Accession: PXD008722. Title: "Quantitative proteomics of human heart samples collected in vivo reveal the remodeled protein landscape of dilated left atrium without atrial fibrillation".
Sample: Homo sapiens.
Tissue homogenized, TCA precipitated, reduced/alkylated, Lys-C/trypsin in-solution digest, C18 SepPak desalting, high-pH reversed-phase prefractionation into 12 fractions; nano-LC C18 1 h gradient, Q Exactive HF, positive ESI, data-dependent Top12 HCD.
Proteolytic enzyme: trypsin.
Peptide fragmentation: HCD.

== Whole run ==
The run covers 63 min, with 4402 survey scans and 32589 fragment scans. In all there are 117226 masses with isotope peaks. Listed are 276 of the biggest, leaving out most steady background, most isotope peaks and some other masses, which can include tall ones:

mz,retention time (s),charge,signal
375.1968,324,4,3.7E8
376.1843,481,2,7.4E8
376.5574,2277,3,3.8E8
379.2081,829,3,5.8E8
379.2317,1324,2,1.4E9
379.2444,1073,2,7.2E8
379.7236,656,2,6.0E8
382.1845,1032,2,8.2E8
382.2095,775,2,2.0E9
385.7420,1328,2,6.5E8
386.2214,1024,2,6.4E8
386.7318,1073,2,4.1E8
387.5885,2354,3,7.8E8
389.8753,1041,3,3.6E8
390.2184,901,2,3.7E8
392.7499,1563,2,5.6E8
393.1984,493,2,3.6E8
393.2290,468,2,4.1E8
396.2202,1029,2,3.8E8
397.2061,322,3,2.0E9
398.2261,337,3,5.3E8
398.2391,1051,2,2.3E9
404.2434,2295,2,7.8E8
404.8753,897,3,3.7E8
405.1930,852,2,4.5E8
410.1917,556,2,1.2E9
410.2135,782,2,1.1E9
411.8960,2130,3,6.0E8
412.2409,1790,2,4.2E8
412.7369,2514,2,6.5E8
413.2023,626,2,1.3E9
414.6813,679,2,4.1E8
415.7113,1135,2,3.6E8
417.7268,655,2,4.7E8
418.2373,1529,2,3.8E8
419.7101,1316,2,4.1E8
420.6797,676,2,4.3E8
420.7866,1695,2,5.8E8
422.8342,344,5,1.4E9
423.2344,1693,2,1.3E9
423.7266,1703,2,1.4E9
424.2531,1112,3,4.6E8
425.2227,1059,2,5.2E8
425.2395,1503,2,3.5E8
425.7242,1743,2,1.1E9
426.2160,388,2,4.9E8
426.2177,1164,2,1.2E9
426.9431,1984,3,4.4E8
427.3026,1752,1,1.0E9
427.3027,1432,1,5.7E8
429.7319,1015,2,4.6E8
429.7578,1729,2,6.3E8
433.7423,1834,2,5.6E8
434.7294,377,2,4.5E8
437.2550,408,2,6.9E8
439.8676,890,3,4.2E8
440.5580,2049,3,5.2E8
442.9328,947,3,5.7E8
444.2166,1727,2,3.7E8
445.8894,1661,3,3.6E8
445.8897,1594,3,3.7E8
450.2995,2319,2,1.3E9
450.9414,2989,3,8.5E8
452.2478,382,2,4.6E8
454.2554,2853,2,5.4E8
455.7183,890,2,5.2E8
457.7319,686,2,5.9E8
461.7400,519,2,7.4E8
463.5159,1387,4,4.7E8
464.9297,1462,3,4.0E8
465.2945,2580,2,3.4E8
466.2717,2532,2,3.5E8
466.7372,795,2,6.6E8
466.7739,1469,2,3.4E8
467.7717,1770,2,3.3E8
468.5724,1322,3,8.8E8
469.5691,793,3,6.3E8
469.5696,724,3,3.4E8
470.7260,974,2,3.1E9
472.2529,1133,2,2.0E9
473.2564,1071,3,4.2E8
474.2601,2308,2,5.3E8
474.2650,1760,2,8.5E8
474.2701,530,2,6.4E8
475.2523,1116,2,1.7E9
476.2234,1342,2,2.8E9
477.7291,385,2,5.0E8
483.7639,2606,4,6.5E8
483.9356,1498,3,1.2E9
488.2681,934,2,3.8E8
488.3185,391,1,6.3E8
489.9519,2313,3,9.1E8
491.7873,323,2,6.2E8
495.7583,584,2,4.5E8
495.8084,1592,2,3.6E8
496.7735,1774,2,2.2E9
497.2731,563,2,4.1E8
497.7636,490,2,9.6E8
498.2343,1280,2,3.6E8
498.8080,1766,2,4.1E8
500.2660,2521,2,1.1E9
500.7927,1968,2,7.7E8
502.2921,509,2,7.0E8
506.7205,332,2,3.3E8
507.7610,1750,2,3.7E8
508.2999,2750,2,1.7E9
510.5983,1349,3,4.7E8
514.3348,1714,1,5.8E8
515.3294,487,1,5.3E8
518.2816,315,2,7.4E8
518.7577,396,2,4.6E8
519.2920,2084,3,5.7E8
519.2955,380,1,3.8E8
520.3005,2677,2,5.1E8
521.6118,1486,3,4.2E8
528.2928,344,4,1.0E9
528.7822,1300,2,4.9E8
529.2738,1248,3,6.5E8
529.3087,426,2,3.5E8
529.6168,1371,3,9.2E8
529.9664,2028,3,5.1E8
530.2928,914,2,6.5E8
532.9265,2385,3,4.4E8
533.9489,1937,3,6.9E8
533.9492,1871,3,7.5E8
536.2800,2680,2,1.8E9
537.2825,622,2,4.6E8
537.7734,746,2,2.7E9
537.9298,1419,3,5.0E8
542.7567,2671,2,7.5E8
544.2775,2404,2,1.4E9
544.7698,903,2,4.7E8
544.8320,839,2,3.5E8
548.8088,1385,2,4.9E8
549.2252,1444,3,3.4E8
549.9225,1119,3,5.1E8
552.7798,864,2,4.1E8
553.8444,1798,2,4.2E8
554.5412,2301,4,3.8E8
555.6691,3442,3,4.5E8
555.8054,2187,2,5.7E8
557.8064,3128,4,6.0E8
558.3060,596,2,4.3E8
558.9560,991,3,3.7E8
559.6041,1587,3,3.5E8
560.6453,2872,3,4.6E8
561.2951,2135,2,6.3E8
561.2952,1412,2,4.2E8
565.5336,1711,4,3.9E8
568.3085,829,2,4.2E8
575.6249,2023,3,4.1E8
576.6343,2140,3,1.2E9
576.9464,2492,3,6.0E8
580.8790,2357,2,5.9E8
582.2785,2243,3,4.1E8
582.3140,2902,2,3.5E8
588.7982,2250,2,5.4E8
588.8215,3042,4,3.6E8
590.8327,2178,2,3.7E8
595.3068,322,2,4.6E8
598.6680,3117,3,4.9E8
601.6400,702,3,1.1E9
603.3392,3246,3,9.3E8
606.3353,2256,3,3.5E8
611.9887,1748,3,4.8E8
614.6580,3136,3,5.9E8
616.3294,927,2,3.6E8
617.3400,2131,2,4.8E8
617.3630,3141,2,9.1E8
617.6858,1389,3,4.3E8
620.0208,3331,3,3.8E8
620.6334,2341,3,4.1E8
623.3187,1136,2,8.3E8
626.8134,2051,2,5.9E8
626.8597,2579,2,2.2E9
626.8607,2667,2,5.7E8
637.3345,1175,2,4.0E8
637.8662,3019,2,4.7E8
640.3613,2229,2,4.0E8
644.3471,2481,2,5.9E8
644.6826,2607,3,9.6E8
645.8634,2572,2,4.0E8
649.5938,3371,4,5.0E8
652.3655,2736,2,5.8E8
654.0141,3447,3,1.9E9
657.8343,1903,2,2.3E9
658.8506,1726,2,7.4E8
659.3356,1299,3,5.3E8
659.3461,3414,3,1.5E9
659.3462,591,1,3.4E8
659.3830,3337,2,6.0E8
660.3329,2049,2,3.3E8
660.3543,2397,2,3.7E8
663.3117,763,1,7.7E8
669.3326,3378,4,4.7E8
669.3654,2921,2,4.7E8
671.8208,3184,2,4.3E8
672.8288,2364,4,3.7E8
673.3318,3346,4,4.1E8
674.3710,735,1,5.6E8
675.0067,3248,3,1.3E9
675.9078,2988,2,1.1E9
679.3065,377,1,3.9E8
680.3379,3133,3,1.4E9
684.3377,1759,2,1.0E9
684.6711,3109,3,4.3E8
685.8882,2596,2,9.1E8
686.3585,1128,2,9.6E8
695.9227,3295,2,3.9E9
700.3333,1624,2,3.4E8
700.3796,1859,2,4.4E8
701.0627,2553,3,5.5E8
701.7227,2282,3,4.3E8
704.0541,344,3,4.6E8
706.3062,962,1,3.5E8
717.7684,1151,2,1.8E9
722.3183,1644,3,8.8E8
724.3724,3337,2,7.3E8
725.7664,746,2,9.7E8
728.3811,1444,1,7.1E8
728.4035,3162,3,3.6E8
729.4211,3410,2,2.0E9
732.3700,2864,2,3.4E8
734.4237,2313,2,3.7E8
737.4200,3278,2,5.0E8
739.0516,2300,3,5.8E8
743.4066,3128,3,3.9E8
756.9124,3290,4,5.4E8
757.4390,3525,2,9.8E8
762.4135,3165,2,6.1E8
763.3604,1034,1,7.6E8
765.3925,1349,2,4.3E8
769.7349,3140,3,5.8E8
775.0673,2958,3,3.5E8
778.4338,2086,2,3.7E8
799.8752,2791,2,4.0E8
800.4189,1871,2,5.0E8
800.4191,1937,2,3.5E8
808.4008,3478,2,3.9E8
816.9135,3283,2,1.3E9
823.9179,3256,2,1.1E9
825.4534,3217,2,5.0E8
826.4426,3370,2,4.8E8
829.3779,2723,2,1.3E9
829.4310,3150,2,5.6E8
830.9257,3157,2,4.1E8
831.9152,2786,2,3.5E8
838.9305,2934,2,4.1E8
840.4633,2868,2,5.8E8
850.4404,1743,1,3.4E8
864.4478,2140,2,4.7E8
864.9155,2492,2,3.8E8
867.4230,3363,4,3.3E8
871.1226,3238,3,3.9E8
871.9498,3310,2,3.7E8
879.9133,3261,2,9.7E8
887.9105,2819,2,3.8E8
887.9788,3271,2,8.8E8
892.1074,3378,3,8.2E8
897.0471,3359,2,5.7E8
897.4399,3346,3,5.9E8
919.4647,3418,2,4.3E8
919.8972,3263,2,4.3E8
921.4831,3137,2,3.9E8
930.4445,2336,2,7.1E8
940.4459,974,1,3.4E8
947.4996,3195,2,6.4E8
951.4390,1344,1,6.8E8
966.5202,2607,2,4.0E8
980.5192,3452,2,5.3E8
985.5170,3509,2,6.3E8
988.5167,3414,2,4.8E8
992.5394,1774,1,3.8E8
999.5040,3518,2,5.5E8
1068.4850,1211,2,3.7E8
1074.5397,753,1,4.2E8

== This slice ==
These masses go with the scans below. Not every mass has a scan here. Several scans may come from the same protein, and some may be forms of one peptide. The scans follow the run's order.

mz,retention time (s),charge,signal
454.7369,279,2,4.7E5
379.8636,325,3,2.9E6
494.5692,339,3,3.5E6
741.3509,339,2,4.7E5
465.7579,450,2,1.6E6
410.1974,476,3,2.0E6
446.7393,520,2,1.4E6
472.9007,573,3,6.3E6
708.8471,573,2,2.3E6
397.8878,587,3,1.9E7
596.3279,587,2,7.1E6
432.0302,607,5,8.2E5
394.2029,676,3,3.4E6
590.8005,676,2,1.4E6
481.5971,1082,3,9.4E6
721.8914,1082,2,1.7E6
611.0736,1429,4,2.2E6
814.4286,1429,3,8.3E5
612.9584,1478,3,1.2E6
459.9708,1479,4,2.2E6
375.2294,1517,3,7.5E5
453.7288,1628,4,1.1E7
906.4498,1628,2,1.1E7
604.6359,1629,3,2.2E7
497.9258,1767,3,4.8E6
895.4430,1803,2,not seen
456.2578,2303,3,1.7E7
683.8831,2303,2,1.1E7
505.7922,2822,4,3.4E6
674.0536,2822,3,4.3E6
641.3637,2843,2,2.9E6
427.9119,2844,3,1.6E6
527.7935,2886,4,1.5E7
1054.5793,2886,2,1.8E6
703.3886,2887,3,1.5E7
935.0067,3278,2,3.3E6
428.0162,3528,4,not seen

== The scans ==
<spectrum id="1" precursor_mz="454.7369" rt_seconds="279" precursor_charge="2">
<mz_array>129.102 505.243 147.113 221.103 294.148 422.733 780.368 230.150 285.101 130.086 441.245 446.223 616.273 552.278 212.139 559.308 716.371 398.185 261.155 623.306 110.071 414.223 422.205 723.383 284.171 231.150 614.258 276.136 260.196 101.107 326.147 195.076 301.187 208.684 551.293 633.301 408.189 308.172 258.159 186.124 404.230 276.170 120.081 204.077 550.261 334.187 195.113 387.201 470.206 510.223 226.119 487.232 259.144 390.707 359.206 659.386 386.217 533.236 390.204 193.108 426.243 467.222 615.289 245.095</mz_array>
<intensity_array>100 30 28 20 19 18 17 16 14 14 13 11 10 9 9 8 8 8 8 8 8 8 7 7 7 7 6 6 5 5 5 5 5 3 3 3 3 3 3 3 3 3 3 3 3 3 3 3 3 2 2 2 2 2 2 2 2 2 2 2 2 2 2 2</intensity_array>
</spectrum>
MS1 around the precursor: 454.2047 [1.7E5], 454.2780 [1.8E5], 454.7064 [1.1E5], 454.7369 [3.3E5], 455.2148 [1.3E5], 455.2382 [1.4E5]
Ion assignments: a1 = 101.107, imm F = 120.081, y1-H2O = 129.102, y1-NH3 = 130.086, y1 = 147.113, b2-H2O = 258.159, b2-NH3 = 259.144, y2 = 261.155, b2 = 276.170, b3-H2O = 386.217, b3-NH3 = 387.201, b3 = 404.230, y3 = 408.189, precursor-CH4SO++ = 422.733, y4-CH4SO = 441.245, precursor-NH3++ = 446.223, y4-H2O = 487.232, y4 = 505.243, y5-NH3 = 616.273, y5 = 633.301, y6-CH4SO = 716.371, y6 = 780.368
Top hit: KFQPM[+15.9949]NK
Estimated confidence: 0.99

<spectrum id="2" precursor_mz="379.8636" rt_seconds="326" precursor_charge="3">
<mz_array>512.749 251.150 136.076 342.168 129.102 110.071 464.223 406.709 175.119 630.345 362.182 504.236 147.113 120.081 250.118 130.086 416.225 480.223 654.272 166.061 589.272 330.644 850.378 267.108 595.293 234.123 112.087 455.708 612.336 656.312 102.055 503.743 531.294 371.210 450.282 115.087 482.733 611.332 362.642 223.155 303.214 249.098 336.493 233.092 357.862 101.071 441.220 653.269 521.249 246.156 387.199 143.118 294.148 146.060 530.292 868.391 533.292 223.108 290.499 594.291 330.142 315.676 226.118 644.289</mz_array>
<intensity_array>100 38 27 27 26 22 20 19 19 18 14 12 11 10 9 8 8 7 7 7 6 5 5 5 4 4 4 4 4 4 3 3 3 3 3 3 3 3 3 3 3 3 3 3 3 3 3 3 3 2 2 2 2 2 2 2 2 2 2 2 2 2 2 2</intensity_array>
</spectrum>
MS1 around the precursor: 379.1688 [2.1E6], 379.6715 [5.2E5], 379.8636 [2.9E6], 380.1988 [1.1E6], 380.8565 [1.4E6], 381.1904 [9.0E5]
Ion assignments: imm Q = 101.071, imm E = 102.055, imm H = 110.071, imm R-NH3 = 112.087, y1 = 175.119, y8+++ = 342.168, y6++ = 406.709, y3 = 441.220, y7-NH3++ = 455.708, y7++ = 464.223, y8-H2O++ = 503.743, y8-NH3++ = 504.236, y8++ = 512.749, y5 = 656.312
Top hit: LPDRSQHER
Estimated confidence: 0.99

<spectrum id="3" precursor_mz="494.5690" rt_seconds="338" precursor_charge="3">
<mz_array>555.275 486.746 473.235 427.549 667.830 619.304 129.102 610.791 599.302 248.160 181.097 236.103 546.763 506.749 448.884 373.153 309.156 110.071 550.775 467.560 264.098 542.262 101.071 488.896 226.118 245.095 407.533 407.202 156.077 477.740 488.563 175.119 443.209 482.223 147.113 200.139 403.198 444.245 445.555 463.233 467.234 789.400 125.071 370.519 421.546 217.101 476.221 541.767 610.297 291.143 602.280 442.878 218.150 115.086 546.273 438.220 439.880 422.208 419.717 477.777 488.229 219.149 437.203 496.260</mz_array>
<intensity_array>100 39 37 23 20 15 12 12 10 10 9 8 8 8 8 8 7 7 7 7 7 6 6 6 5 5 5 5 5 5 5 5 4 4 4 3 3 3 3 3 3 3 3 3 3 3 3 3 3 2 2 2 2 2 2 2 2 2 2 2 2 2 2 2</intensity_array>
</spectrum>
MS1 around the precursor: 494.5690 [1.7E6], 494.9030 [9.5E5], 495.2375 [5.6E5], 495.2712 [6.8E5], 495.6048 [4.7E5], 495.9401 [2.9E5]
Ion assignments: imm Q = 101.071, imm H = 110.071, y1 = 156.077, b2-CH4SO = 181.097, a2 = 217.101, int(PQ) = 226.118, b2 = 245.095, b3-CH4SO = 309.156, y10+++ = 370.519, b3 = 373.153, y7++ = 419.717, y12+++ = 445.555, y8++ = 463.233, precursor-CH4SO+++ = 473.235, precursor-H2O+++ = 488.563, precursor-NH3+++ = 488.896, y4 = 496.260, y9++ = 506.749, y10-H2O++ = 546.273, y10-NH3++ = 546.763, y10++ = 555.275, y11-H2O++ = 610.297, y11-NH3++ = 610.791, y11++ = 619.304, y12++ = 667.830
Top hit: M[+15.9949]PQPSSGRESPRH
Estimated confidence: 0.99

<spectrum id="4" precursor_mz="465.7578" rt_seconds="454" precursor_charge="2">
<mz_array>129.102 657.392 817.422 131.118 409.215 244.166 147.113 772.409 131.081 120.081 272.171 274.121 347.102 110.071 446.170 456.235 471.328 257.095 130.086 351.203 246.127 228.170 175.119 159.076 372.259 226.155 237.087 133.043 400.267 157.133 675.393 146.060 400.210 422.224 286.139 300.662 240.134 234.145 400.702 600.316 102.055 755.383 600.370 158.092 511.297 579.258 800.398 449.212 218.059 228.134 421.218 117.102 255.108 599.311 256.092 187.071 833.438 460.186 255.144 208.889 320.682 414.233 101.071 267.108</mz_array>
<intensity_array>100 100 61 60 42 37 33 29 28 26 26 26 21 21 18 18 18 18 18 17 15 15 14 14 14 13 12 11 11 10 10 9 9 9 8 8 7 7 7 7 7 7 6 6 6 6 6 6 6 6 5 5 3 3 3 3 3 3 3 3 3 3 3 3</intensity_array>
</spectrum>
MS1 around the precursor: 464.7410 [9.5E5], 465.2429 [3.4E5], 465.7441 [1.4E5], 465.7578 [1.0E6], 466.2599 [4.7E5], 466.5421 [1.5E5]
Ion assignments: imm E = 102.055, y1-H2O = 129.102, y1-NH3 = 130.086, imm C(cam) = 133.043, y1 = 147.113, y2-H2O = 226.155, y2 = 244.166, a2 = 246.127, b2 = 274.121, int(GEV) = 286.139, int(C[+57.0215]GE) = 347.102, y3 = 372.259, y7-H2O++ = 400.210, y7-NH3++ = 400.702, y7++ = 409.215, int(GEVK) = 414.233, int(C[+57.0215]GEV) = 446.170, b4 = 460.186, y4 = 471.328, y5 = 600.370, y6 = 657.392, y7-NH3 = 800.398, y7 = 817.422
Top hit: LC[+57.0215]GEVKPK
Estimated confidence: 0.99

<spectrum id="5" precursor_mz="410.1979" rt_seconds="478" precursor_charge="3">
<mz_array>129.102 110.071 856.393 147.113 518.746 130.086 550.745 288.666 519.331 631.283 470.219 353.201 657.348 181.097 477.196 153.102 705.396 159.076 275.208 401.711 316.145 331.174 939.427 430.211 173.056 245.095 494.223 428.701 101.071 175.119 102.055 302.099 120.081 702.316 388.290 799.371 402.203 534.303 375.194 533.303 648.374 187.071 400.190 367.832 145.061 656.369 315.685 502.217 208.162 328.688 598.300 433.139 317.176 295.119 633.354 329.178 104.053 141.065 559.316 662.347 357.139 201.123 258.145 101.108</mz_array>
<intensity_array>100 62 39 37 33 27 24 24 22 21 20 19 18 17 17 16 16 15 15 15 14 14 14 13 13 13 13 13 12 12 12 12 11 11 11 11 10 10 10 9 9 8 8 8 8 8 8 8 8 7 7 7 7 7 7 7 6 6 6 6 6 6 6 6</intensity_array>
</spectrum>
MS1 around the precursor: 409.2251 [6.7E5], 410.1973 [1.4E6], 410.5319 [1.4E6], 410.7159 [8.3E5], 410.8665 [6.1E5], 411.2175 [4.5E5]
Ion assignments: a1 = 101.108, imm E = 102.055, imm M = 104.053, imm H = 110.071, y1-H2O = 129.102, y1-NH3 = 130.086, y1 = 147.113, y2-H2O = 258.145, y4++ = 316.145, y6++ = 400.190, y7++ = 428.701, b4 = 430.211, y8-CH4SO++ = 470.219, y3-NH3 = 477.196, y3 = 494.223, y8++ = 502.217, y9-CH4SO++ = 518.746, b6-CH4SO = 534.303, y9++ = 550.745, b6 = 598.300, y4 = 631.283, y5 = 702.316, y6 = 799.371, y7 = 856.393, y8-CH4SO = 939.427
Top hit: KPM[+15.9949]GPAHW[+31.9898]EK
Estimated confidence: 0.90

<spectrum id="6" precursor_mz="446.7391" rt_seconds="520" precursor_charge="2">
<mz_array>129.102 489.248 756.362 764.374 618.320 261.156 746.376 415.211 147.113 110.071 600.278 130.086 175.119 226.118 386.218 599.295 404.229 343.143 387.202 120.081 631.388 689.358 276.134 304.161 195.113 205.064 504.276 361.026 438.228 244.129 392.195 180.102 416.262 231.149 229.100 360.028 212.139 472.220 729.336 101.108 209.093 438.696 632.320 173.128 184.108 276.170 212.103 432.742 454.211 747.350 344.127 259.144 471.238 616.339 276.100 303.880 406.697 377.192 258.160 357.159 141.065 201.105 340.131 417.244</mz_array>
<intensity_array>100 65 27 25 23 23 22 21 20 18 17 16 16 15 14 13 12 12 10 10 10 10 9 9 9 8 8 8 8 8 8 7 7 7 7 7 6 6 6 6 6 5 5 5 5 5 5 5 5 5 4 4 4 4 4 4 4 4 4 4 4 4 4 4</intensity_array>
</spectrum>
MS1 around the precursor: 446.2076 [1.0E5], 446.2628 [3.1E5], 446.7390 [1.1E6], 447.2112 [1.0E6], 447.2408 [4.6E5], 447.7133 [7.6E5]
Against scan 1, the neutral mass is about 16.00 Da lighter. Shared peaks include scan 1's b2, b3, y1 and y2. Shifted by that mass: scan 1's y3 to 392.195, y4 to 489.248, y6 to 764.374.
Ion assignments: a1 = 101.108, imm F = 120.081, y1-H2O = 129.102, y1-NH3 = 130.086, y1 = 147.113, int(PM-CO) = 201.105, int(QP) = 226.118, int(PM) = 229.100, y2-NH3 = 244.129, b2-H2O = 258.160, b2-NH3 = 259.144, y2 = 261.156, int(FQ) = 276.134, b2 = 276.170, int(PMN) = 343.143, int(QPM) = 357.159, b3-H2O = 386.218, b3-NH3 = 387.202, y3 = 392.195, b3 = 404.229, precursor-NH3++ = 438.228, y4-H2O = 471.238, y4-NH3 = 472.220, y4 = 489.248, y5-NH3 = 600.278, b5 = 632.320, b6-NH3 = 729.336, y6-NH3 = 747.350, y6 = 764.374
Top hit: KFQPMNK
Estimated confidence: 0.99
Probably mixed in: M[+15.9949]GANSLER (2+), giving y1 = 175.119, b2 = 205.064, b3 = 276.100, y2 = 304.161, y3 = 417.244, y4 = 504.276, y5 = 618.320, y6 = 689.358, y7 = 746.376

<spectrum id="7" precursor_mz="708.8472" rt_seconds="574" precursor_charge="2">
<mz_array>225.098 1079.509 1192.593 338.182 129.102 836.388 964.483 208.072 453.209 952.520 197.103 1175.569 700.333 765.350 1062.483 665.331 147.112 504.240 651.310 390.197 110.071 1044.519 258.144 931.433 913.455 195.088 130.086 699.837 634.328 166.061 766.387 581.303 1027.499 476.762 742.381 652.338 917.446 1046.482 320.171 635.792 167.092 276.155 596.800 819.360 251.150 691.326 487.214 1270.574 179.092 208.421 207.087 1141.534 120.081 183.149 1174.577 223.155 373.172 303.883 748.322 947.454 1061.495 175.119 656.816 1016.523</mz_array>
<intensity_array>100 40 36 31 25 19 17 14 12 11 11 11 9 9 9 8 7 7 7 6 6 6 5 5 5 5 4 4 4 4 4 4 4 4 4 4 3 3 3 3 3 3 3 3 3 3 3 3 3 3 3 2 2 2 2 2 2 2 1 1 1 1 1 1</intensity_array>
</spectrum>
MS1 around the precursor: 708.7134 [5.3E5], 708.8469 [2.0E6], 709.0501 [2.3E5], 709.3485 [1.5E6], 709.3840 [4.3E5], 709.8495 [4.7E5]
Ion assignments: imm H = 110.071, imm F = 120.081, y1-H2O = 129.102, y1-NH3 = 130.086, y1 = 147.112, a2 = 197.103, b2-H2O = 207.087, int(HI-CO) = 223.155, b2 = 225.098, int(HI) = 251.150, y2-H2O = 258.144, y2 = 276.155, b3-H2O = 320.171, b3 = 338.182, y3-NH3 = 373.172, y3 = 390.197, b4 = 453.209, y4-NH3 = 487.214, y4 = 504.240, b5 = 581.303, y10++ = 596.800, b6-H2O = 634.328, b11++ = 635.792, y5 = 651.310, b6 = 652.338, y11-NH3++ = 656.816, y11++ = 665.331, precursor-H2O++ = 699.837, precursor-NH3++ = 700.333, y6-NH3 = 748.322, y6 = 765.350, b7 = 766.387, y7-NH3 = 819.360, y7 = 836.388, b8 = 913.455, y8-NH3 = 947.454, y8 = 964.483, b9 = 1027.499, y9-H2O = 1061.495, y9-NH3 = 1062.483, y9 = 1079.509, b10 = 1141.534, y10-H2O = 1174.577, y10-NH3 = 1175.569, y10 = 1192.593, b11 = 1270.574
Top hit: SHIDKANFNNEK
Estimated confidence: 0.99

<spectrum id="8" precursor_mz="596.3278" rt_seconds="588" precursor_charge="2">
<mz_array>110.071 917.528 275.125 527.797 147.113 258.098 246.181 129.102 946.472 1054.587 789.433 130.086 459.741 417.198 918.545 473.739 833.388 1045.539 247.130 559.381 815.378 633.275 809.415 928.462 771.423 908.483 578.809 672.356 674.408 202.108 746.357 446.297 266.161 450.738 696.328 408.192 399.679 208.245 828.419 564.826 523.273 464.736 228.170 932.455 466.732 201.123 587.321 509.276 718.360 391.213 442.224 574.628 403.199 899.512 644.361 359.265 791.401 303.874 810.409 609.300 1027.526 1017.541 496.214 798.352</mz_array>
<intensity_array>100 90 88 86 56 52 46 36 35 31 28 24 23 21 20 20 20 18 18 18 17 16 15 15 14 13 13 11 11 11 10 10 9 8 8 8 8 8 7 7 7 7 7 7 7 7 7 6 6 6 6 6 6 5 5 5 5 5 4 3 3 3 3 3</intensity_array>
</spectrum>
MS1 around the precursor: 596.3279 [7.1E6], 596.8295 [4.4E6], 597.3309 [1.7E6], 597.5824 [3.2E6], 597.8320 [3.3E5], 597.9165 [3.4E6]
Ion assignments: imm H = 110.071, y1-H2O = 129.102, y1-NH3 = 130.086, y1 = 147.113, int(IS) = 201.123, y2-H2O = 228.170, y2 = 246.181, a2 = 247.130, int(HK) = 266.161, b2 = 275.125, y3 = 359.265, b7-H2O++ = 408.192, b7++ = 417.198, y4 = 446.297, b8-H2O++ = 464.736, b8++ = 473.739, int(HKDD) = 496.214, b9++ = 523.273, y9++ = 527.797, y5 = 559.381, precursor-H2O++ = 587.321, b5 = 633.275, y6 = 674.408, a6 = 718.360, b6 = 746.357, y7-H2O = 771.423, y7 = 789.433, b7-H2O = 815.378, b7 = 833.388, y8-H2O = 899.512, y8 = 917.528, b8-H2O = 928.462, b8 = 946.472, a9 = 1017.541, b9-H2O = 1027.526, b9 = 1045.539, y9 = 1054.587
Top hit: HHKDDISIVK
Estimated confidence: 0.99

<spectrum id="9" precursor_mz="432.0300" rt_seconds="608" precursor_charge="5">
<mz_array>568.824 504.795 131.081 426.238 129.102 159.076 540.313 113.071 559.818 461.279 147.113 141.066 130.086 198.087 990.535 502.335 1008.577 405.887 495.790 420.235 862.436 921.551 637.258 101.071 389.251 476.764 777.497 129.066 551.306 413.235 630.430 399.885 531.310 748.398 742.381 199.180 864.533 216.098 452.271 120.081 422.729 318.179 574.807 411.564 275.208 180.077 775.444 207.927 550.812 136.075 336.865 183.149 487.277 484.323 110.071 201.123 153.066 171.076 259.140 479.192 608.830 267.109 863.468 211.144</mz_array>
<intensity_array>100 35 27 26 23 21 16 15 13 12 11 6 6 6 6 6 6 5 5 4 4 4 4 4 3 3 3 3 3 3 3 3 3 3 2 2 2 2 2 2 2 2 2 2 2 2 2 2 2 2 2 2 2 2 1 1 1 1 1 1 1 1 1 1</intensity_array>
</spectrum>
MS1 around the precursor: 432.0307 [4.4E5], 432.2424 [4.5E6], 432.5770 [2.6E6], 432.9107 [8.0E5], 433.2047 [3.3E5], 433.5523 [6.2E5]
Ion assignments: no ion series assigned
Top hit: unassigned

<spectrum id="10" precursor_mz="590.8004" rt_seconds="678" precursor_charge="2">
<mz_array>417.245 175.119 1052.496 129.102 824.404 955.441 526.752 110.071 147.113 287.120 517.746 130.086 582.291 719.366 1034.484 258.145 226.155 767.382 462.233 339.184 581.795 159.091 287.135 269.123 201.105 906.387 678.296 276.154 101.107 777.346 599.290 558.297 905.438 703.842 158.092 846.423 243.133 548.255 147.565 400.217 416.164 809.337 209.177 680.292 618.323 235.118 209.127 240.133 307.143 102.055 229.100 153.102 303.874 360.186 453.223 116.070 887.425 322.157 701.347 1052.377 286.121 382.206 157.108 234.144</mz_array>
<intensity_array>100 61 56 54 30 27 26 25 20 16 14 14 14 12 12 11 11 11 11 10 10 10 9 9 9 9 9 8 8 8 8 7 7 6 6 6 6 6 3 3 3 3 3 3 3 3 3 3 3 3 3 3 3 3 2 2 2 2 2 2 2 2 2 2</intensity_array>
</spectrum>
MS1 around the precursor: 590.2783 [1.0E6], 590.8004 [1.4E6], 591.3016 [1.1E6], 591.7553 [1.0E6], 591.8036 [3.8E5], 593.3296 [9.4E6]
Ion assignments: a1 = 101.107, imm E = 102.055, imm H = 110.071, y1-H2O = 129.102, y1-NH3 = 130.086, y1 = 147.113, imm W = 159.091, int(PM-CO) = 201.105, b2-NH3 = 209.127, b2 = 226.155, int(PM) = 229.100, y2-H2O = 258.145, y2 = 276.154, int(PMG) = 286.121, b3-H2O = 339.184, b7++ = 360.186, b8++ = 453.223, y3 = 462.233, b9++ = 517.746, y9++ = 526.752, precursor-H2O++ = 581.795, precursor-NH3++ = 582.291, y4 = 599.290, b7-H2O = 701.347, b7 = 719.366, y6 = 767.382, y7 = 824.404, b8-H2O = 887.425, b8 = 905.438, y8 = 955.441, b9 = 1034.484, y9 = 1052.496
Top hit: KPMGPAHWEK
Estimated confidence: 0.99

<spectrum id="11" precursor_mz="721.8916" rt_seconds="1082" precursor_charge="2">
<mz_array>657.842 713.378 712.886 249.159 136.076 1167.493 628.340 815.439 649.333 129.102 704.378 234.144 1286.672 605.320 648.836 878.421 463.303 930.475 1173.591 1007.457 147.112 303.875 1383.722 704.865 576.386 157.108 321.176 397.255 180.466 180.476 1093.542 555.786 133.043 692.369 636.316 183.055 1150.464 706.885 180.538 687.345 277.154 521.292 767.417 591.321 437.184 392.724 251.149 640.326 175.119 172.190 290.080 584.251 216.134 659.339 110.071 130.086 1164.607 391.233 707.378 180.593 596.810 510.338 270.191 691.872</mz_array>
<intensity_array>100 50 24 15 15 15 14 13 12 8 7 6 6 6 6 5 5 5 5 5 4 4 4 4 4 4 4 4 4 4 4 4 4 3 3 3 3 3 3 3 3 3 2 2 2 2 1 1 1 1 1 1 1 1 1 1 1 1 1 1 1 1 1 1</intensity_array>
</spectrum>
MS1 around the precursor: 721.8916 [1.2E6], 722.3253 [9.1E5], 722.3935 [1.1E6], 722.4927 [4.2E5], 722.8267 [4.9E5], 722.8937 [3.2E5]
Ion assignments: y1-H2O = 129.102, y1-NH3 = 130.086, imm Y = 136.076, y1 = 147.112, y2-H2O = 216.134, y2 = 234.144, b2 = 270.191, b7++ = 392.724, b9++ = 555.786, b10-NH3++ = 596.810, b10++ = 605.320, b6 = 628.340, b11-NH3++ = 640.326, b11++ = 648.836, y5 = 659.339, precursor-H2O++ = 712.886, precursor-NH3++ = 713.378, b7-NH3 = 767.417, y6 = 815.439, b9-NH3 = 1093.542, y10 = 1173.591, y11 = 1286.672
Top hit: RISGVDRYYVSK
Estimated confidence: 0.99
Probably mixed in: YIC[+57.0215]ENQDSISSK (2+), giving b2 = 277.154, y3 = 321.176, b3 = 437.184, y5 = 521.292, y6 = 636.316, y8 = 878.421, y9 = 1007.457, y10 = 1167.493

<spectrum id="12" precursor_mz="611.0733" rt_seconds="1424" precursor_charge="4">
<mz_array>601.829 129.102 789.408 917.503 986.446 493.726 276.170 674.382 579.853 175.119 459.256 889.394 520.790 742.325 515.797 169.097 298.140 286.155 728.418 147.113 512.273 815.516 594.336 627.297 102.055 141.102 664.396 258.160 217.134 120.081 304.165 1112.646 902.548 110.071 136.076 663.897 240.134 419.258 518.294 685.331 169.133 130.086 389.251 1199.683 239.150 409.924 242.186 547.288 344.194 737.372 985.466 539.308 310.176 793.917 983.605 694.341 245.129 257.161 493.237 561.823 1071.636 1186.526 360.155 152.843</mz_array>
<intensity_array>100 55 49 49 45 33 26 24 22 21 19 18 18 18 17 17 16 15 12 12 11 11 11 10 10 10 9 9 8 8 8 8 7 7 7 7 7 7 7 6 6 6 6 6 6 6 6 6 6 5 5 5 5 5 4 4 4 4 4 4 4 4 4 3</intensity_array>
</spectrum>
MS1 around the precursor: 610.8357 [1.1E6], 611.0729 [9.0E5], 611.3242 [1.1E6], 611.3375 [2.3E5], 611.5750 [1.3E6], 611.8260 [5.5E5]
Ion assignments: imm E = 102.055, b2-H2O++ = 120.081, y1-H2O = 129.102, y1-NH3 = 130.086, imm Y = 136.076, y1 = 147.113, b2-H2O = 239.150, b2-NH3 = 240.134, b2 = 257.161, int(PAE) = 298.140, y2 = 310.176, b3 = 344.194, int(PFD) = 360.155, b12+++ = 419.258, y8++ = 493.726, y4 = 512.273, b11++ = 579.853, y5 = 627.297, b13++ = 663.897, b13++ isotope = 664.396, b14++ = 728.418, y6 = 742.325, y7 = 889.394, y8 = 986.446, y10 = 1186.526
Top hit: KQSPPKKPAPVPAEPFDN[+0.9840]TTYK
Estimated confidence: 0.99

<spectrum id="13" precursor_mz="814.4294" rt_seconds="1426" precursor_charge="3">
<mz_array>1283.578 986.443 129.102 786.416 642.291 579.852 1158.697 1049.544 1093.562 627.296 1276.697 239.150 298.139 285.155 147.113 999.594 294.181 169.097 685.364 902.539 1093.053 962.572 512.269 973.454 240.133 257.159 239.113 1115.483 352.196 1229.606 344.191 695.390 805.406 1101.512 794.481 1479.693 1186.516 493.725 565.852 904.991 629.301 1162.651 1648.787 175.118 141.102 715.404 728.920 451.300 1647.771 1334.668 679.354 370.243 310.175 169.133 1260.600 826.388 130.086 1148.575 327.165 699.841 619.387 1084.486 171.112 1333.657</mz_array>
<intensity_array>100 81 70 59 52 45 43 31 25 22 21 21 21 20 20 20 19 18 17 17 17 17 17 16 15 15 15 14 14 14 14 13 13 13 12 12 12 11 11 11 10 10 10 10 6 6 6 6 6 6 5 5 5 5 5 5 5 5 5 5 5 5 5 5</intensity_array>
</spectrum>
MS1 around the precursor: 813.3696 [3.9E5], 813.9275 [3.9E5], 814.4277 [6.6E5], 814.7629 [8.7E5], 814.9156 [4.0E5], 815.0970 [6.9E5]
The same neutral mass as scan 12, at another charge and at about the same time. The peaks in common include that scan's b11++, y1, y2, y4, y5, y8, y8++ and y10.
Ion assignments: y1-H2O = 129.102, y1-NH3 = 130.086, int(PA-CO) = 141.102, y1 = 147.113, int(PA) = 169.097, b2-H2O = 239.150, b2-NH3 = 240.133, b2 = 257.159, int(PVP) = 294.181, int(PAE) = 298.139, y2 = 310.175, b3-NH3 = 327.165, b3 = 344.191, int(PPKK) = 451.300, y8++ = 493.725, y4 = 512.269, b11++ = 579.852, int(PPKKPA) = 619.387, y5 = 627.296, y11++ = 642.291, b7 = 794.481, b9 = 962.572, y8 = 986.443, y19++ = 1049.544, y20++ = 1093.053, y20++ isotope = 1093.562, y9 = 1115.483, y21-NH3++ = 1148.575, b11 = 1158.697, y10 = 1186.516, y11 = 1283.578, y13 = 1479.693, y15 = 1647.771, y15 isotope = 1648.787
Top hit: KQSPPKKPAPVPAEPFDN[+0.9840]TTYK
Estimated confidence: 0.99

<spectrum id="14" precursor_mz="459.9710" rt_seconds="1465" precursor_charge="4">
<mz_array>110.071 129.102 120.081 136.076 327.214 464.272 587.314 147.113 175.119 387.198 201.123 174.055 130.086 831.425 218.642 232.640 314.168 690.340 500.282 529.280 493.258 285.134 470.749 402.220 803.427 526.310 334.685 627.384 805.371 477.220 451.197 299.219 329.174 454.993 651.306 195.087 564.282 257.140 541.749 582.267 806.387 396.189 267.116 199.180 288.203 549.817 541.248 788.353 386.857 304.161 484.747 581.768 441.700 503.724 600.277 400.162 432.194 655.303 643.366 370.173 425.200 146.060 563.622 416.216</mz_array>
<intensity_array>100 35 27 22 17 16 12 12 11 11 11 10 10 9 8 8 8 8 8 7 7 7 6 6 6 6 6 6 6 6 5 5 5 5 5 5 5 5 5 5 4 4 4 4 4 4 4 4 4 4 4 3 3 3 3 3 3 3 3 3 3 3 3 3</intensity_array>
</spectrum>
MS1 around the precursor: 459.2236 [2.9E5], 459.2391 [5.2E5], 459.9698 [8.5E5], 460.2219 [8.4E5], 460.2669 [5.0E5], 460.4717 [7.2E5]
Ion assignments: imm H = 110.071, b2-NH3++ = 120.081, imm Y = 136.076, y1 = 175.119, int(SL) = 201.123, b4++ = 232.640, int(HF-CO) = 257.140, int(HF) = 285.134, a3 = 299.219, y2 = 304.161, b3 = 327.214, b6++ = 334.685, y3-CH4SO = 387.198, b9+++ = 396.189, b7++ = 416.216, b10+++ = 425.200, y3 = 451.197, b4 = 464.272, b8++ = 484.747, y4-CH4SO = 500.282, y7++ = 503.724, y4 = 564.282, y5-CH4SO = 587.314, a7 = 803.427, b7 = 831.425
Top hit: RVAHFGYHW[+31.9898]SLM[+15.9949]ER
Estimated confidence: 0.90

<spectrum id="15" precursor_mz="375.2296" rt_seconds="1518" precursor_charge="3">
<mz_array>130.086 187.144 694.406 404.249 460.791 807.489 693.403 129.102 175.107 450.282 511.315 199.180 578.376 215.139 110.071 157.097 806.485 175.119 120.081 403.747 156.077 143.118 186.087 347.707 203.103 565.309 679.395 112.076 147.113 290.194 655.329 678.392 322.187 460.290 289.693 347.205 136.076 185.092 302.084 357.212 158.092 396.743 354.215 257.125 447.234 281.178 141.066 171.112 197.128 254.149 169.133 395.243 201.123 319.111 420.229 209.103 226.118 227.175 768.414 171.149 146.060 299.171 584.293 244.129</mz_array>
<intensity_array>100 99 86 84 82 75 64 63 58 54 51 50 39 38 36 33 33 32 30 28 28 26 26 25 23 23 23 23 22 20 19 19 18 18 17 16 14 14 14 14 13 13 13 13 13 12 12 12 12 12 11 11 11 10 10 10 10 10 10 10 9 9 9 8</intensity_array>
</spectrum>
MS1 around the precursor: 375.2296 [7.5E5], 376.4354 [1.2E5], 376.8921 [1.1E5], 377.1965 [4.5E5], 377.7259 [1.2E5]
Ion assignments: imm F = 120.081, y1-H2O = 129.102, y1-NH3 = 130.086, y1 = 147.113, a2 = 175.107, b2-H2O = 185.092, b2 = 203.103, y4-NH3++ = 281.178, y4++ = 289.693, y4++ isotope = 290.194, y5++ = 347.205, y5++ isotope = 347.707, int(LDK) = 357.212, y6++ = 403.747, y6++ isotope = 404.249, y3 = 450.282, y7++ = 460.290, y7++ isotope = 460.791, y4 = 578.376, y5 = 693.403, y5 isotope = 694.406, y6 = 806.485, y6 isotope = 807.489
Top hit: TTLLDKFRK as its M+2 isotope
Estimated confidence: 0.99

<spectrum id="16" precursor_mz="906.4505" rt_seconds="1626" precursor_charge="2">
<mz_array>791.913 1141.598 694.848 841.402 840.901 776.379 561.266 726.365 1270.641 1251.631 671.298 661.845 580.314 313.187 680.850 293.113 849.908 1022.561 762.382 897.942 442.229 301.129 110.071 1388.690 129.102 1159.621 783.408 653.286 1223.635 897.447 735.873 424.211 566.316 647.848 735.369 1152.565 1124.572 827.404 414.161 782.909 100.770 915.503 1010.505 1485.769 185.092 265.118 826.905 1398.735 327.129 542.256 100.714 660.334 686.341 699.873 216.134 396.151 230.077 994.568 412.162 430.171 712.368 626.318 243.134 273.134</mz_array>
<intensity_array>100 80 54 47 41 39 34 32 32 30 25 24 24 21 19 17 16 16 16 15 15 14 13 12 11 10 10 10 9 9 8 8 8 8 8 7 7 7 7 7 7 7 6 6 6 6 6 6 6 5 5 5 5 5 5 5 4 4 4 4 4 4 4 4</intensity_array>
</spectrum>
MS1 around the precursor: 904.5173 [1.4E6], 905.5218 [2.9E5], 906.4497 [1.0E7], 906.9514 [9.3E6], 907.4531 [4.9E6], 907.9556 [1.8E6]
Ion assignments: imm H = 110.071, int(PS) = 185.092, int(SK) = 216.134, b3 = 230.077, y2-H2O = 243.134, int(YE-CO) = 265.118, int(HY-CO) = 273.134, int(YE) = 293.113, int(HY) = 301.129, int(PSK) = 313.187, b4 = 327.129, b5-H2O = 396.151, int(HYE-H2O) = 412.162, b5 = 414.161, y3 = 424.211, int(HYE) = 430.171, int(PSKE) = 442.229, b6 = 542.256, y4 = 561.266, b12++ = 626.318, b7-H2O = 653.286, y5 = 660.334, b7 = 671.298, b13-NH3++ = 686.341, b13++ = 694.848, y11++ = 699.873, b14++ = 776.379, y13-H2O++ = 782.909, y13-NH3++ = 783.408, y13++ = 791.913, b15++ = 840.901, b15++ isotope = 841.402, precursor-H2O++ = 897.447, precursor-NH3++ = 897.942, y7 = 915.503, y9-NH3 = 1124.572, y9 = 1141.598, b11 = 1152.565, a12 = 1223.635, b12 = 1251.631, y10 = 1270.641, b13 = 1388.690, y11 = 1398.735, y12 = 1485.769
Top hit: GGDPSKEPERVVHYEI
Estimated confidence: 0.99

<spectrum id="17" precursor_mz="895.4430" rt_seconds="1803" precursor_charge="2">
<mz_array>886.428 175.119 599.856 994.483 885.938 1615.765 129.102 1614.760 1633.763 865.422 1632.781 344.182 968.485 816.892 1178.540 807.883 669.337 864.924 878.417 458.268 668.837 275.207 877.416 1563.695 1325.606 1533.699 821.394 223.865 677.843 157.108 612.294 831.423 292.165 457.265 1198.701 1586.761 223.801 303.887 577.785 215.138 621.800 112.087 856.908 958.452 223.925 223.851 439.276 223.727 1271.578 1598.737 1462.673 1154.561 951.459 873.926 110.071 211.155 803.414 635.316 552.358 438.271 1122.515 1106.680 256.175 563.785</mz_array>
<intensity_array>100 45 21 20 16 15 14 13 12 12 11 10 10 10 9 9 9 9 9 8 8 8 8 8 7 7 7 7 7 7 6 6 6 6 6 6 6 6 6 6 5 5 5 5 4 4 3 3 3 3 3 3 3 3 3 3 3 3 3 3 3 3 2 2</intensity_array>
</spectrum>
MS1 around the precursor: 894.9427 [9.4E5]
Ion assignments: imm H = 110.071, imm R-NH3 = 112.087, y1-H2O = 157.108, y1 = 175.119, b2 = 256.175, b9++ = 577.785, b10-H2O++ = 612.294, y5 = 635.316, b11-H2O++ = 668.837, b11-H2O++ isotope = 669.337, b11++ = 677.843, b13++ = 807.883, y13++ = 816.892, y6 = 821.394, b7 = 831.423, precursor-H2O++ = 885.938, precursor-NH3++ = 886.428, b8-NH3 = 951.459, y7 = 958.452, b8 = 968.485, b9 = 1154.561, y9 = 1178.540, y10 = 1325.606, y11 = 1462.673, y12 = 1533.699, a13 = 1586.761, b13 = 1614.760, b13 isotope = 1615.765, y13 = 1632.781
Top hit: RVAHFGYHWSLMER as its M+1 isotope
Estimated confidence: 0.99

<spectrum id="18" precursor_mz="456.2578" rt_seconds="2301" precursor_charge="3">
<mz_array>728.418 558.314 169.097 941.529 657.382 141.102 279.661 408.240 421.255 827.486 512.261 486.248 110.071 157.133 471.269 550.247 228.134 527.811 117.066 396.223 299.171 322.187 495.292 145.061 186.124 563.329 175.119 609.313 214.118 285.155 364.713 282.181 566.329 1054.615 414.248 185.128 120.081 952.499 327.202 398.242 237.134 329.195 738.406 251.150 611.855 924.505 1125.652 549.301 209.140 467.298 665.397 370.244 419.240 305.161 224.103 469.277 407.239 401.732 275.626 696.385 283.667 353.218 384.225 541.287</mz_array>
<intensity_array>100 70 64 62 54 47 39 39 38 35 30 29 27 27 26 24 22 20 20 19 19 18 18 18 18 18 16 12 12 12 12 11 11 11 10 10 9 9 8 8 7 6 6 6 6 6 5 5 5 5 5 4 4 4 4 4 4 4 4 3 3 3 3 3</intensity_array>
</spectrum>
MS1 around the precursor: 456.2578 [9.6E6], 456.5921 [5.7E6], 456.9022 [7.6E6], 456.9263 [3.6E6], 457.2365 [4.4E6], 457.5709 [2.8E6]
Ion assignments: imm H = 110.071, a2 = 117.066, imm F = 120.081, int(PA-CO) = 141.102, b2 = 145.061, int(AI-CO) = 157.133, int(PA) = 169.097, y1 = 175.119, int(AI) = 185.128, int(VH-CO) = 209.140, a3 = 214.118, b3-H2O = 224.103, int(IN) = 228.134, int(VH) = 237.134, y4++ = 279.661, int(PAI) = 282.181, int(NVA) = 285.155, int(AIN) = 299.171, y2-NH3 = 305.161, y2 = 322.187, int(INV) = 327.202, y5++ = 329.195, y6++ = 364.713, int(NVAV) = 384.225, int(PAIN) = 396.223, int(AINV) = 398.242, int(VAVH) = 407.239, y11+++ = 408.240, y7++ = 414.248, y3 = 421.255, y8++ = 471.269, int(PAINV) = 495.292, y9++ = 527.811, y4-NH3 = 541.287, y4 = 558.314, y10++ = 563.329, int(PAINVA) = 566.329, y11++ = 611.855, y5 = 657.382, y6 = 728.418, y7 = 827.486, y8-NH3 = 924.505, y8 = 941.529, y9 = 1054.615, y10 = 1125.652
Top hit: GSPAINVAVHVFR
Estimated confidence: 0.99

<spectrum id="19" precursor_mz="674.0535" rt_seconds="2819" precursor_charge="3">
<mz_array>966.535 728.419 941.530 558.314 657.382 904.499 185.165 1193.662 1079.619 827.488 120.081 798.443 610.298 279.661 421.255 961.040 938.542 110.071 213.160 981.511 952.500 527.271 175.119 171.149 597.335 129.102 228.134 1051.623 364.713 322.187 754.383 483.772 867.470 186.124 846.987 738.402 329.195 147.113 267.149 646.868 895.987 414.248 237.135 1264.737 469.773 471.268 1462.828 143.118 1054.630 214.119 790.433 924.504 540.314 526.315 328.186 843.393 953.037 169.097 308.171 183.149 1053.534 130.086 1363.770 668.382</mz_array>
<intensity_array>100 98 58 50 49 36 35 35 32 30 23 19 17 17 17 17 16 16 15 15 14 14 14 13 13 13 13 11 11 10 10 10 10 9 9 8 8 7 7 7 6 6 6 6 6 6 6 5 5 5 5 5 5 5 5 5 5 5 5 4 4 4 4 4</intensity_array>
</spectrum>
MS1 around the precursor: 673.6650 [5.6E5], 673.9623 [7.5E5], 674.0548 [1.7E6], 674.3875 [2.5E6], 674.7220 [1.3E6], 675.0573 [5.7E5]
Against scan 18, this peptide measures about 653.39 Da heavier. Recurring here: scan 18's y5, y5++, y6, y6++, y7, y7++, y8 and y8++. Moved by the same mass: that scan's b2 to 798.443 (b8 here).
Ion assignments: imm H = 110.071, imm F = 120.081, int(PA) = 169.097, y1 = 175.119, a2 = 185.165, int(NV-CO) = 186.124, b2 = 213.160, int(NV) = 214.119, int(IN) = 228.134, int(VH) = 237.135, y4++ = 279.661, int(AVH) = 308.171, y2 = 322.187, b3 = 328.186, y5++ = 329.195, y6++ = 364.713, y7++ = 414.248, y3 = 421.255, y8++ = 471.268, b10++ = 483.772, b11++ = 540.314, y4 = 558.314, b12++ = 597.335, b13++ = 646.868, y5 = 657.382, precursor-NH3+++ = 668.382, y6 = 728.419, b8 = 798.443, y7 = 827.488, y16++ = 846.987, y17-NH3++ = 895.987, y17++ = 904.499, y8-NH3 = 924.504, a10 = 938.542, y8 = 941.530, y18++ = 961.040, b10 = 966.535, a11 = 1051.623, b11 = 1079.619, b12 = 1193.662, b14 = 1363.770, b15 = 1462.828
Top hit: VLDAVRGSPAINVAVHVFR
Estimated confidence: 0.99

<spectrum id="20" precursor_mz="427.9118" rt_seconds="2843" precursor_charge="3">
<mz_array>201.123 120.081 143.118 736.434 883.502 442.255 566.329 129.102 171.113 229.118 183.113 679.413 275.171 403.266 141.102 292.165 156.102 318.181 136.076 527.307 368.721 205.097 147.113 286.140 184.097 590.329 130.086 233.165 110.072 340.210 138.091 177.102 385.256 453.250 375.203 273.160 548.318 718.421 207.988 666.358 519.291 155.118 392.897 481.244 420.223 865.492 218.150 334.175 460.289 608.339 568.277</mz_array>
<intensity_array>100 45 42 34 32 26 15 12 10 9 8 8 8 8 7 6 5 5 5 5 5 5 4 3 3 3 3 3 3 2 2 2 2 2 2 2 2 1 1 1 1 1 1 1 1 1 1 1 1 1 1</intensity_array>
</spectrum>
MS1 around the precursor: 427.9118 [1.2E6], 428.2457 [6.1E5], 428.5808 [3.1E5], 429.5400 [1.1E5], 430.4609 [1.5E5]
Ion assignments: imm F = 120.081, y1-H2O = 129.102, y1-NH3 = 130.086, imm Y = 136.076, y3++ = 138.091, int(LG-CO) = 143.118, y1 = 147.113, int(LG) = 171.113, int(FG-CO) = 177.102, a2 = 201.123, int(FG) = 205.097, y2 = 218.150, b2 = 229.118, y3 = 275.171, b3 = 286.140, int(YK) = 292.165, int(GIF) = 318.181, int(GLY) = 334.175, y6++ = 340.210, y7++ = 368.721, int(GIFG) = 375.203, y4-H2O = 385.256, y4 = 403.266, int(YKGA) = 420.223, y8++ = 442.255, int(FGLY) = 481.244, y10++ = 527.307, y5 = 566.329, y6 = 679.413, y7 = 736.434, y8 = 883.502
Top hit: DLGIFGLYKGAK
Estimated confidence: 0.99

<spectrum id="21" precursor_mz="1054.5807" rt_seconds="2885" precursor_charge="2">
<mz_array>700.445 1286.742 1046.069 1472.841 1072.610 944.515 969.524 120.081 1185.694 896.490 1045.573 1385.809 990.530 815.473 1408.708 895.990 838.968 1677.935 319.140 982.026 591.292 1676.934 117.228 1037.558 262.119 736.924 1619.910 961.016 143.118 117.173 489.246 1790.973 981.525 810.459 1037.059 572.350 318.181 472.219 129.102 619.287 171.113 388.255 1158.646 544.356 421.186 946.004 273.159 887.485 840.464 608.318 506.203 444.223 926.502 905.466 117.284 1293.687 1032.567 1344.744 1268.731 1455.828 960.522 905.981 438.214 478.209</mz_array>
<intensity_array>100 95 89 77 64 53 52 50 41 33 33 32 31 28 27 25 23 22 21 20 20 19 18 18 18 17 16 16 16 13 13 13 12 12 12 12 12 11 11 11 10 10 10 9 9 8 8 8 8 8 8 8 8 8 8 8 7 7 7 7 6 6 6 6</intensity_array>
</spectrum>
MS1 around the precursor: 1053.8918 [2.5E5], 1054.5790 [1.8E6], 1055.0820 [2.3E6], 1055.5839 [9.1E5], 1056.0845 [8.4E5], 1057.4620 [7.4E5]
Ion assignments: imm F = 120.081, y1-H2O = 129.102, a2 = 143.118, b2 = 171.113, int(FN) = 262.119, b3 = 318.181, int(FNG) = 319.140, y4 = 388.255, b5-NH3 = 472.219, b5 = 489.246, y5 = 544.356, b6-NH3 = 619.287, y7 = 700.445, y14++ = 736.924, y15++ = 810.459, y8 = 815.473, y16++ = 838.968, y17-NH3++ = 887.485, y17++ = 895.990, y17++ isotope = 896.490, y9-H2O = 926.502, y9 = 944.515, b18++ = 946.004, y18-H2O++ = 960.522, y18-NH3++ = 961.016, y18++ = 969.524, b19++ = 981.525, b19++ isotope = 982.026, precursor-H2O++ = 1045.573, precursor-NH3++ = 1046.069, y10 = 1072.610, y11 = 1185.694, y12-H2O = 1268.731, y12 = 1286.742, b12 = 1293.687, y13 = 1385.809, b13 = 1408.708, y14-NH3 = 1455.828, y14 = 1472.841, y15 = 1619.910, y16 = 1676.934, y16 isotope = 1677.935, y17 = 1790.973
Top hit: GIFNGFSVTLKEDGVRGLAK
Estimated confidence: 0.99

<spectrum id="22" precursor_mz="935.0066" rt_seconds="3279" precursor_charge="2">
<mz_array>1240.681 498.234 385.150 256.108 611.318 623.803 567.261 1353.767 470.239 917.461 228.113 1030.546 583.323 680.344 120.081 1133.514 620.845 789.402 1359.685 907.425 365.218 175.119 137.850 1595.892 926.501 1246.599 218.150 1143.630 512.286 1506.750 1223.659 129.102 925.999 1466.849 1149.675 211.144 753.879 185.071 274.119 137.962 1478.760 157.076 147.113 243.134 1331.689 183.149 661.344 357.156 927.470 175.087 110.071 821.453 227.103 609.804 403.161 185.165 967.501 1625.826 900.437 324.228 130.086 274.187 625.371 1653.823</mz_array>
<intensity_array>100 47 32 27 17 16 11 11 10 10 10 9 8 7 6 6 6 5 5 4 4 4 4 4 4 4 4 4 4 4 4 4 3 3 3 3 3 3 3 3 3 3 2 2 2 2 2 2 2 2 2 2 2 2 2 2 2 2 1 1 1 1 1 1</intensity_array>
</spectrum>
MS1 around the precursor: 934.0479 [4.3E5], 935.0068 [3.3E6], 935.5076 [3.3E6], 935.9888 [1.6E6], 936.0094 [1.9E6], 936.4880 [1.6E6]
Ion assignments: a1 = 175.087, y1 = 175.119, int(LP-CO) = 183.149, int(LP) = 211.144, int(EL) = 243.134, b2-H2O = 256.108, b2 = 274.119, y2 = 274.187, int(LLP) = 324.228, b3-H2O = 385.150, b3 = 403.161, b4-H2O = 498.234, b5-H2O = 611.318, y10++ = 620.845, y5 = 661.344, y6 = 789.402, b7-H2O = 821.453, y7-NH3 = 900.437, y7 = 917.461, precursor-H2O++ = 925.999, precursor-H2O++ isotope = 926.501, y8 = 1030.546, y9 = 1143.630, y10-NH3 = 1223.659, y10 = 1240.681, y11 = 1353.767, y12 = 1466.849, y13 = 1595.892
Top hit: W[+15.9949]AELLPLLQQC[+57.0215]QVVR
Estimated confidence: 0.75

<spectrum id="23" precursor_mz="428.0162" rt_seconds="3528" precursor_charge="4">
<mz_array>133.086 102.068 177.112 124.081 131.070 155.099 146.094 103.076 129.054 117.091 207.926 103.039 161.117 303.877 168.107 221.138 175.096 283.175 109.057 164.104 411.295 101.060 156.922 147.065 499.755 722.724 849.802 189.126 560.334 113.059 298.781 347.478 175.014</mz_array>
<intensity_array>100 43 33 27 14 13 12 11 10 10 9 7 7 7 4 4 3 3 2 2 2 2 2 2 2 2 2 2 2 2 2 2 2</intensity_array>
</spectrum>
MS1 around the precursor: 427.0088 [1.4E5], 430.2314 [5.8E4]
Ion assignments: no ion series assigned
Top hit: none found

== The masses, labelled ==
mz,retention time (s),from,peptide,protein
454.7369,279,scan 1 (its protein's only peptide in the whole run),KFQPM[+15.9949]NK,SPAG7 (rests on one peptide)
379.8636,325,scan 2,LPDRSQHER,NDUFB8
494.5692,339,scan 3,M[+15.9949]PQPSSGRESPRH,NDUFV3
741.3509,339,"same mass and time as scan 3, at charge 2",M[+15.9949]PQPSSGRESPRH,NDUFV3
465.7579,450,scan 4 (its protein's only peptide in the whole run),LC[+57.0215]GEVKPK,KIF21A (rests on one peptide)
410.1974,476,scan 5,KPM[+15.9949]GPAHW[+31.9898]EK,FAM98A
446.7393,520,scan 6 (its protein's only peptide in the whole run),KFQPMNK,SPAG7 (rests on one peptide)
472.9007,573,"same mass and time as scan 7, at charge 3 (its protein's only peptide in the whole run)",SHIDKANFNNEK,ACYP1 (rests on one peptide)
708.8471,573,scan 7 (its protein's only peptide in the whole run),SHIDKANFNNEK,ACYP1 (rests on one peptide)
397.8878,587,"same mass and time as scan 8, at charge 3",HHKDDISIVK,MTIF2
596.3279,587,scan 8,HHKDDISIVK,MTIF2
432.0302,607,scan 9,unknown,-
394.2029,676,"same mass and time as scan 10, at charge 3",KPMGPAHWEK,FAM98A
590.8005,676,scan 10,KPMGPAHWEK,FAM98A
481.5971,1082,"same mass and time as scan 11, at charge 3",RISGVDRYYVSK,NDUFA1
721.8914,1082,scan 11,RISGVDRYYVSK,NDUFA1
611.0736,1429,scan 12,KQSPPKKPAPVPAEPFDN[+0.9840]TTYK,NDUFV3
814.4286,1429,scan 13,KQSPPKKPAPVPAEPFDN[+0.9840]TTYK,NDUFV3
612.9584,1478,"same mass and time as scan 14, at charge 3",RVAHFGYHW[+31.9898]SLM[+15.9949]ER,NDUFA1
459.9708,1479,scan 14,RVAHFGYHW[+31.9898]SLM[+15.9949]ER,NDUFA1
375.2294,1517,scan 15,TTLLDKFRK as its M+2 isotope,MTIF2
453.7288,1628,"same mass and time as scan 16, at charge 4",GGDPSKEPERVVHYEI,NDUFB8
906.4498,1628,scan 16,GGDPSKEPERVVHYEI,NDUFB8
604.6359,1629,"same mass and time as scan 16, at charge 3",GGDPSKEPERVVHYEI,NDUFB8
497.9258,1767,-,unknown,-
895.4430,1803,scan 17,RVAHFGYHWSLMER as its M+1 isotope,NDUFA1
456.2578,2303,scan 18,GSPAINVAVHVFR,TTR
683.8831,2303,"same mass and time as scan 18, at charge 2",GSPAINVAVHVFR,TTR
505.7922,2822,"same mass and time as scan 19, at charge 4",VLDAVRGSPAINVAVHVFR,TTR
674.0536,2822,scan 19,VLDAVRGSPAINVAVHVFR,TTR
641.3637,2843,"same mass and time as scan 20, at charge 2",DLGIFGLYKGAK,SLC25A12
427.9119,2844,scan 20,DLGIFGLYKGAK,SLC25A12
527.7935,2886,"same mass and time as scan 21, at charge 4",GIFNGFSVTLKEDGVRGLAK,SLC25A3
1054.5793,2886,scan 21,GIFNGFSVTLKEDGVRGLAK,SLC25A3
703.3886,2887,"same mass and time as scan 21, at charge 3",GIFNGFSVTLKEDGVRGLAK,SLC25A3
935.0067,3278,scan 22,W[+15.9949]AELLPLLQQC[+57.0215]QVVR (uncertain),"RNH1, if the peptide is right"
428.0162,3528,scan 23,unknown,-

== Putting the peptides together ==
- Scans 2 and 16: 2 peptides of NADH dehydrogenase [ubiquinone] 1 beta subcomplex subunit 8, mitochondrial (NDUFB8, O95169). These scans cover residues 78-86 and 171-186 of its 186 residues.
- Scans 3, 12 and 13: 2 peptides of NADH dehydrogenase [ubiquinone] flavoprotein 3, mitochondrial (NDUFV3, P56181). These scans cover residues 51-72 and 96-108 of its 108 residues.
- Scans 8 and 15: 2 peptides of Translation initiation factor IF-2, mitochondrial (MTIF2, P46199). These scans cover residues 194-202 and 678-687 of its 727 residues.
- Scans 11, 14 and 17: 2 peptides of NADH dehydrogenase [ubiquinone] 1 alpha subcomplex subunit 1 (NDUFA1, O15239). These scans cover residues 37-50 and 53-64 of its 70 residues.
- Scans 18 and 19: 2 peptides of Transthyretin (TTR, P02766). These scans cover residues 36-54 of its 147 residues.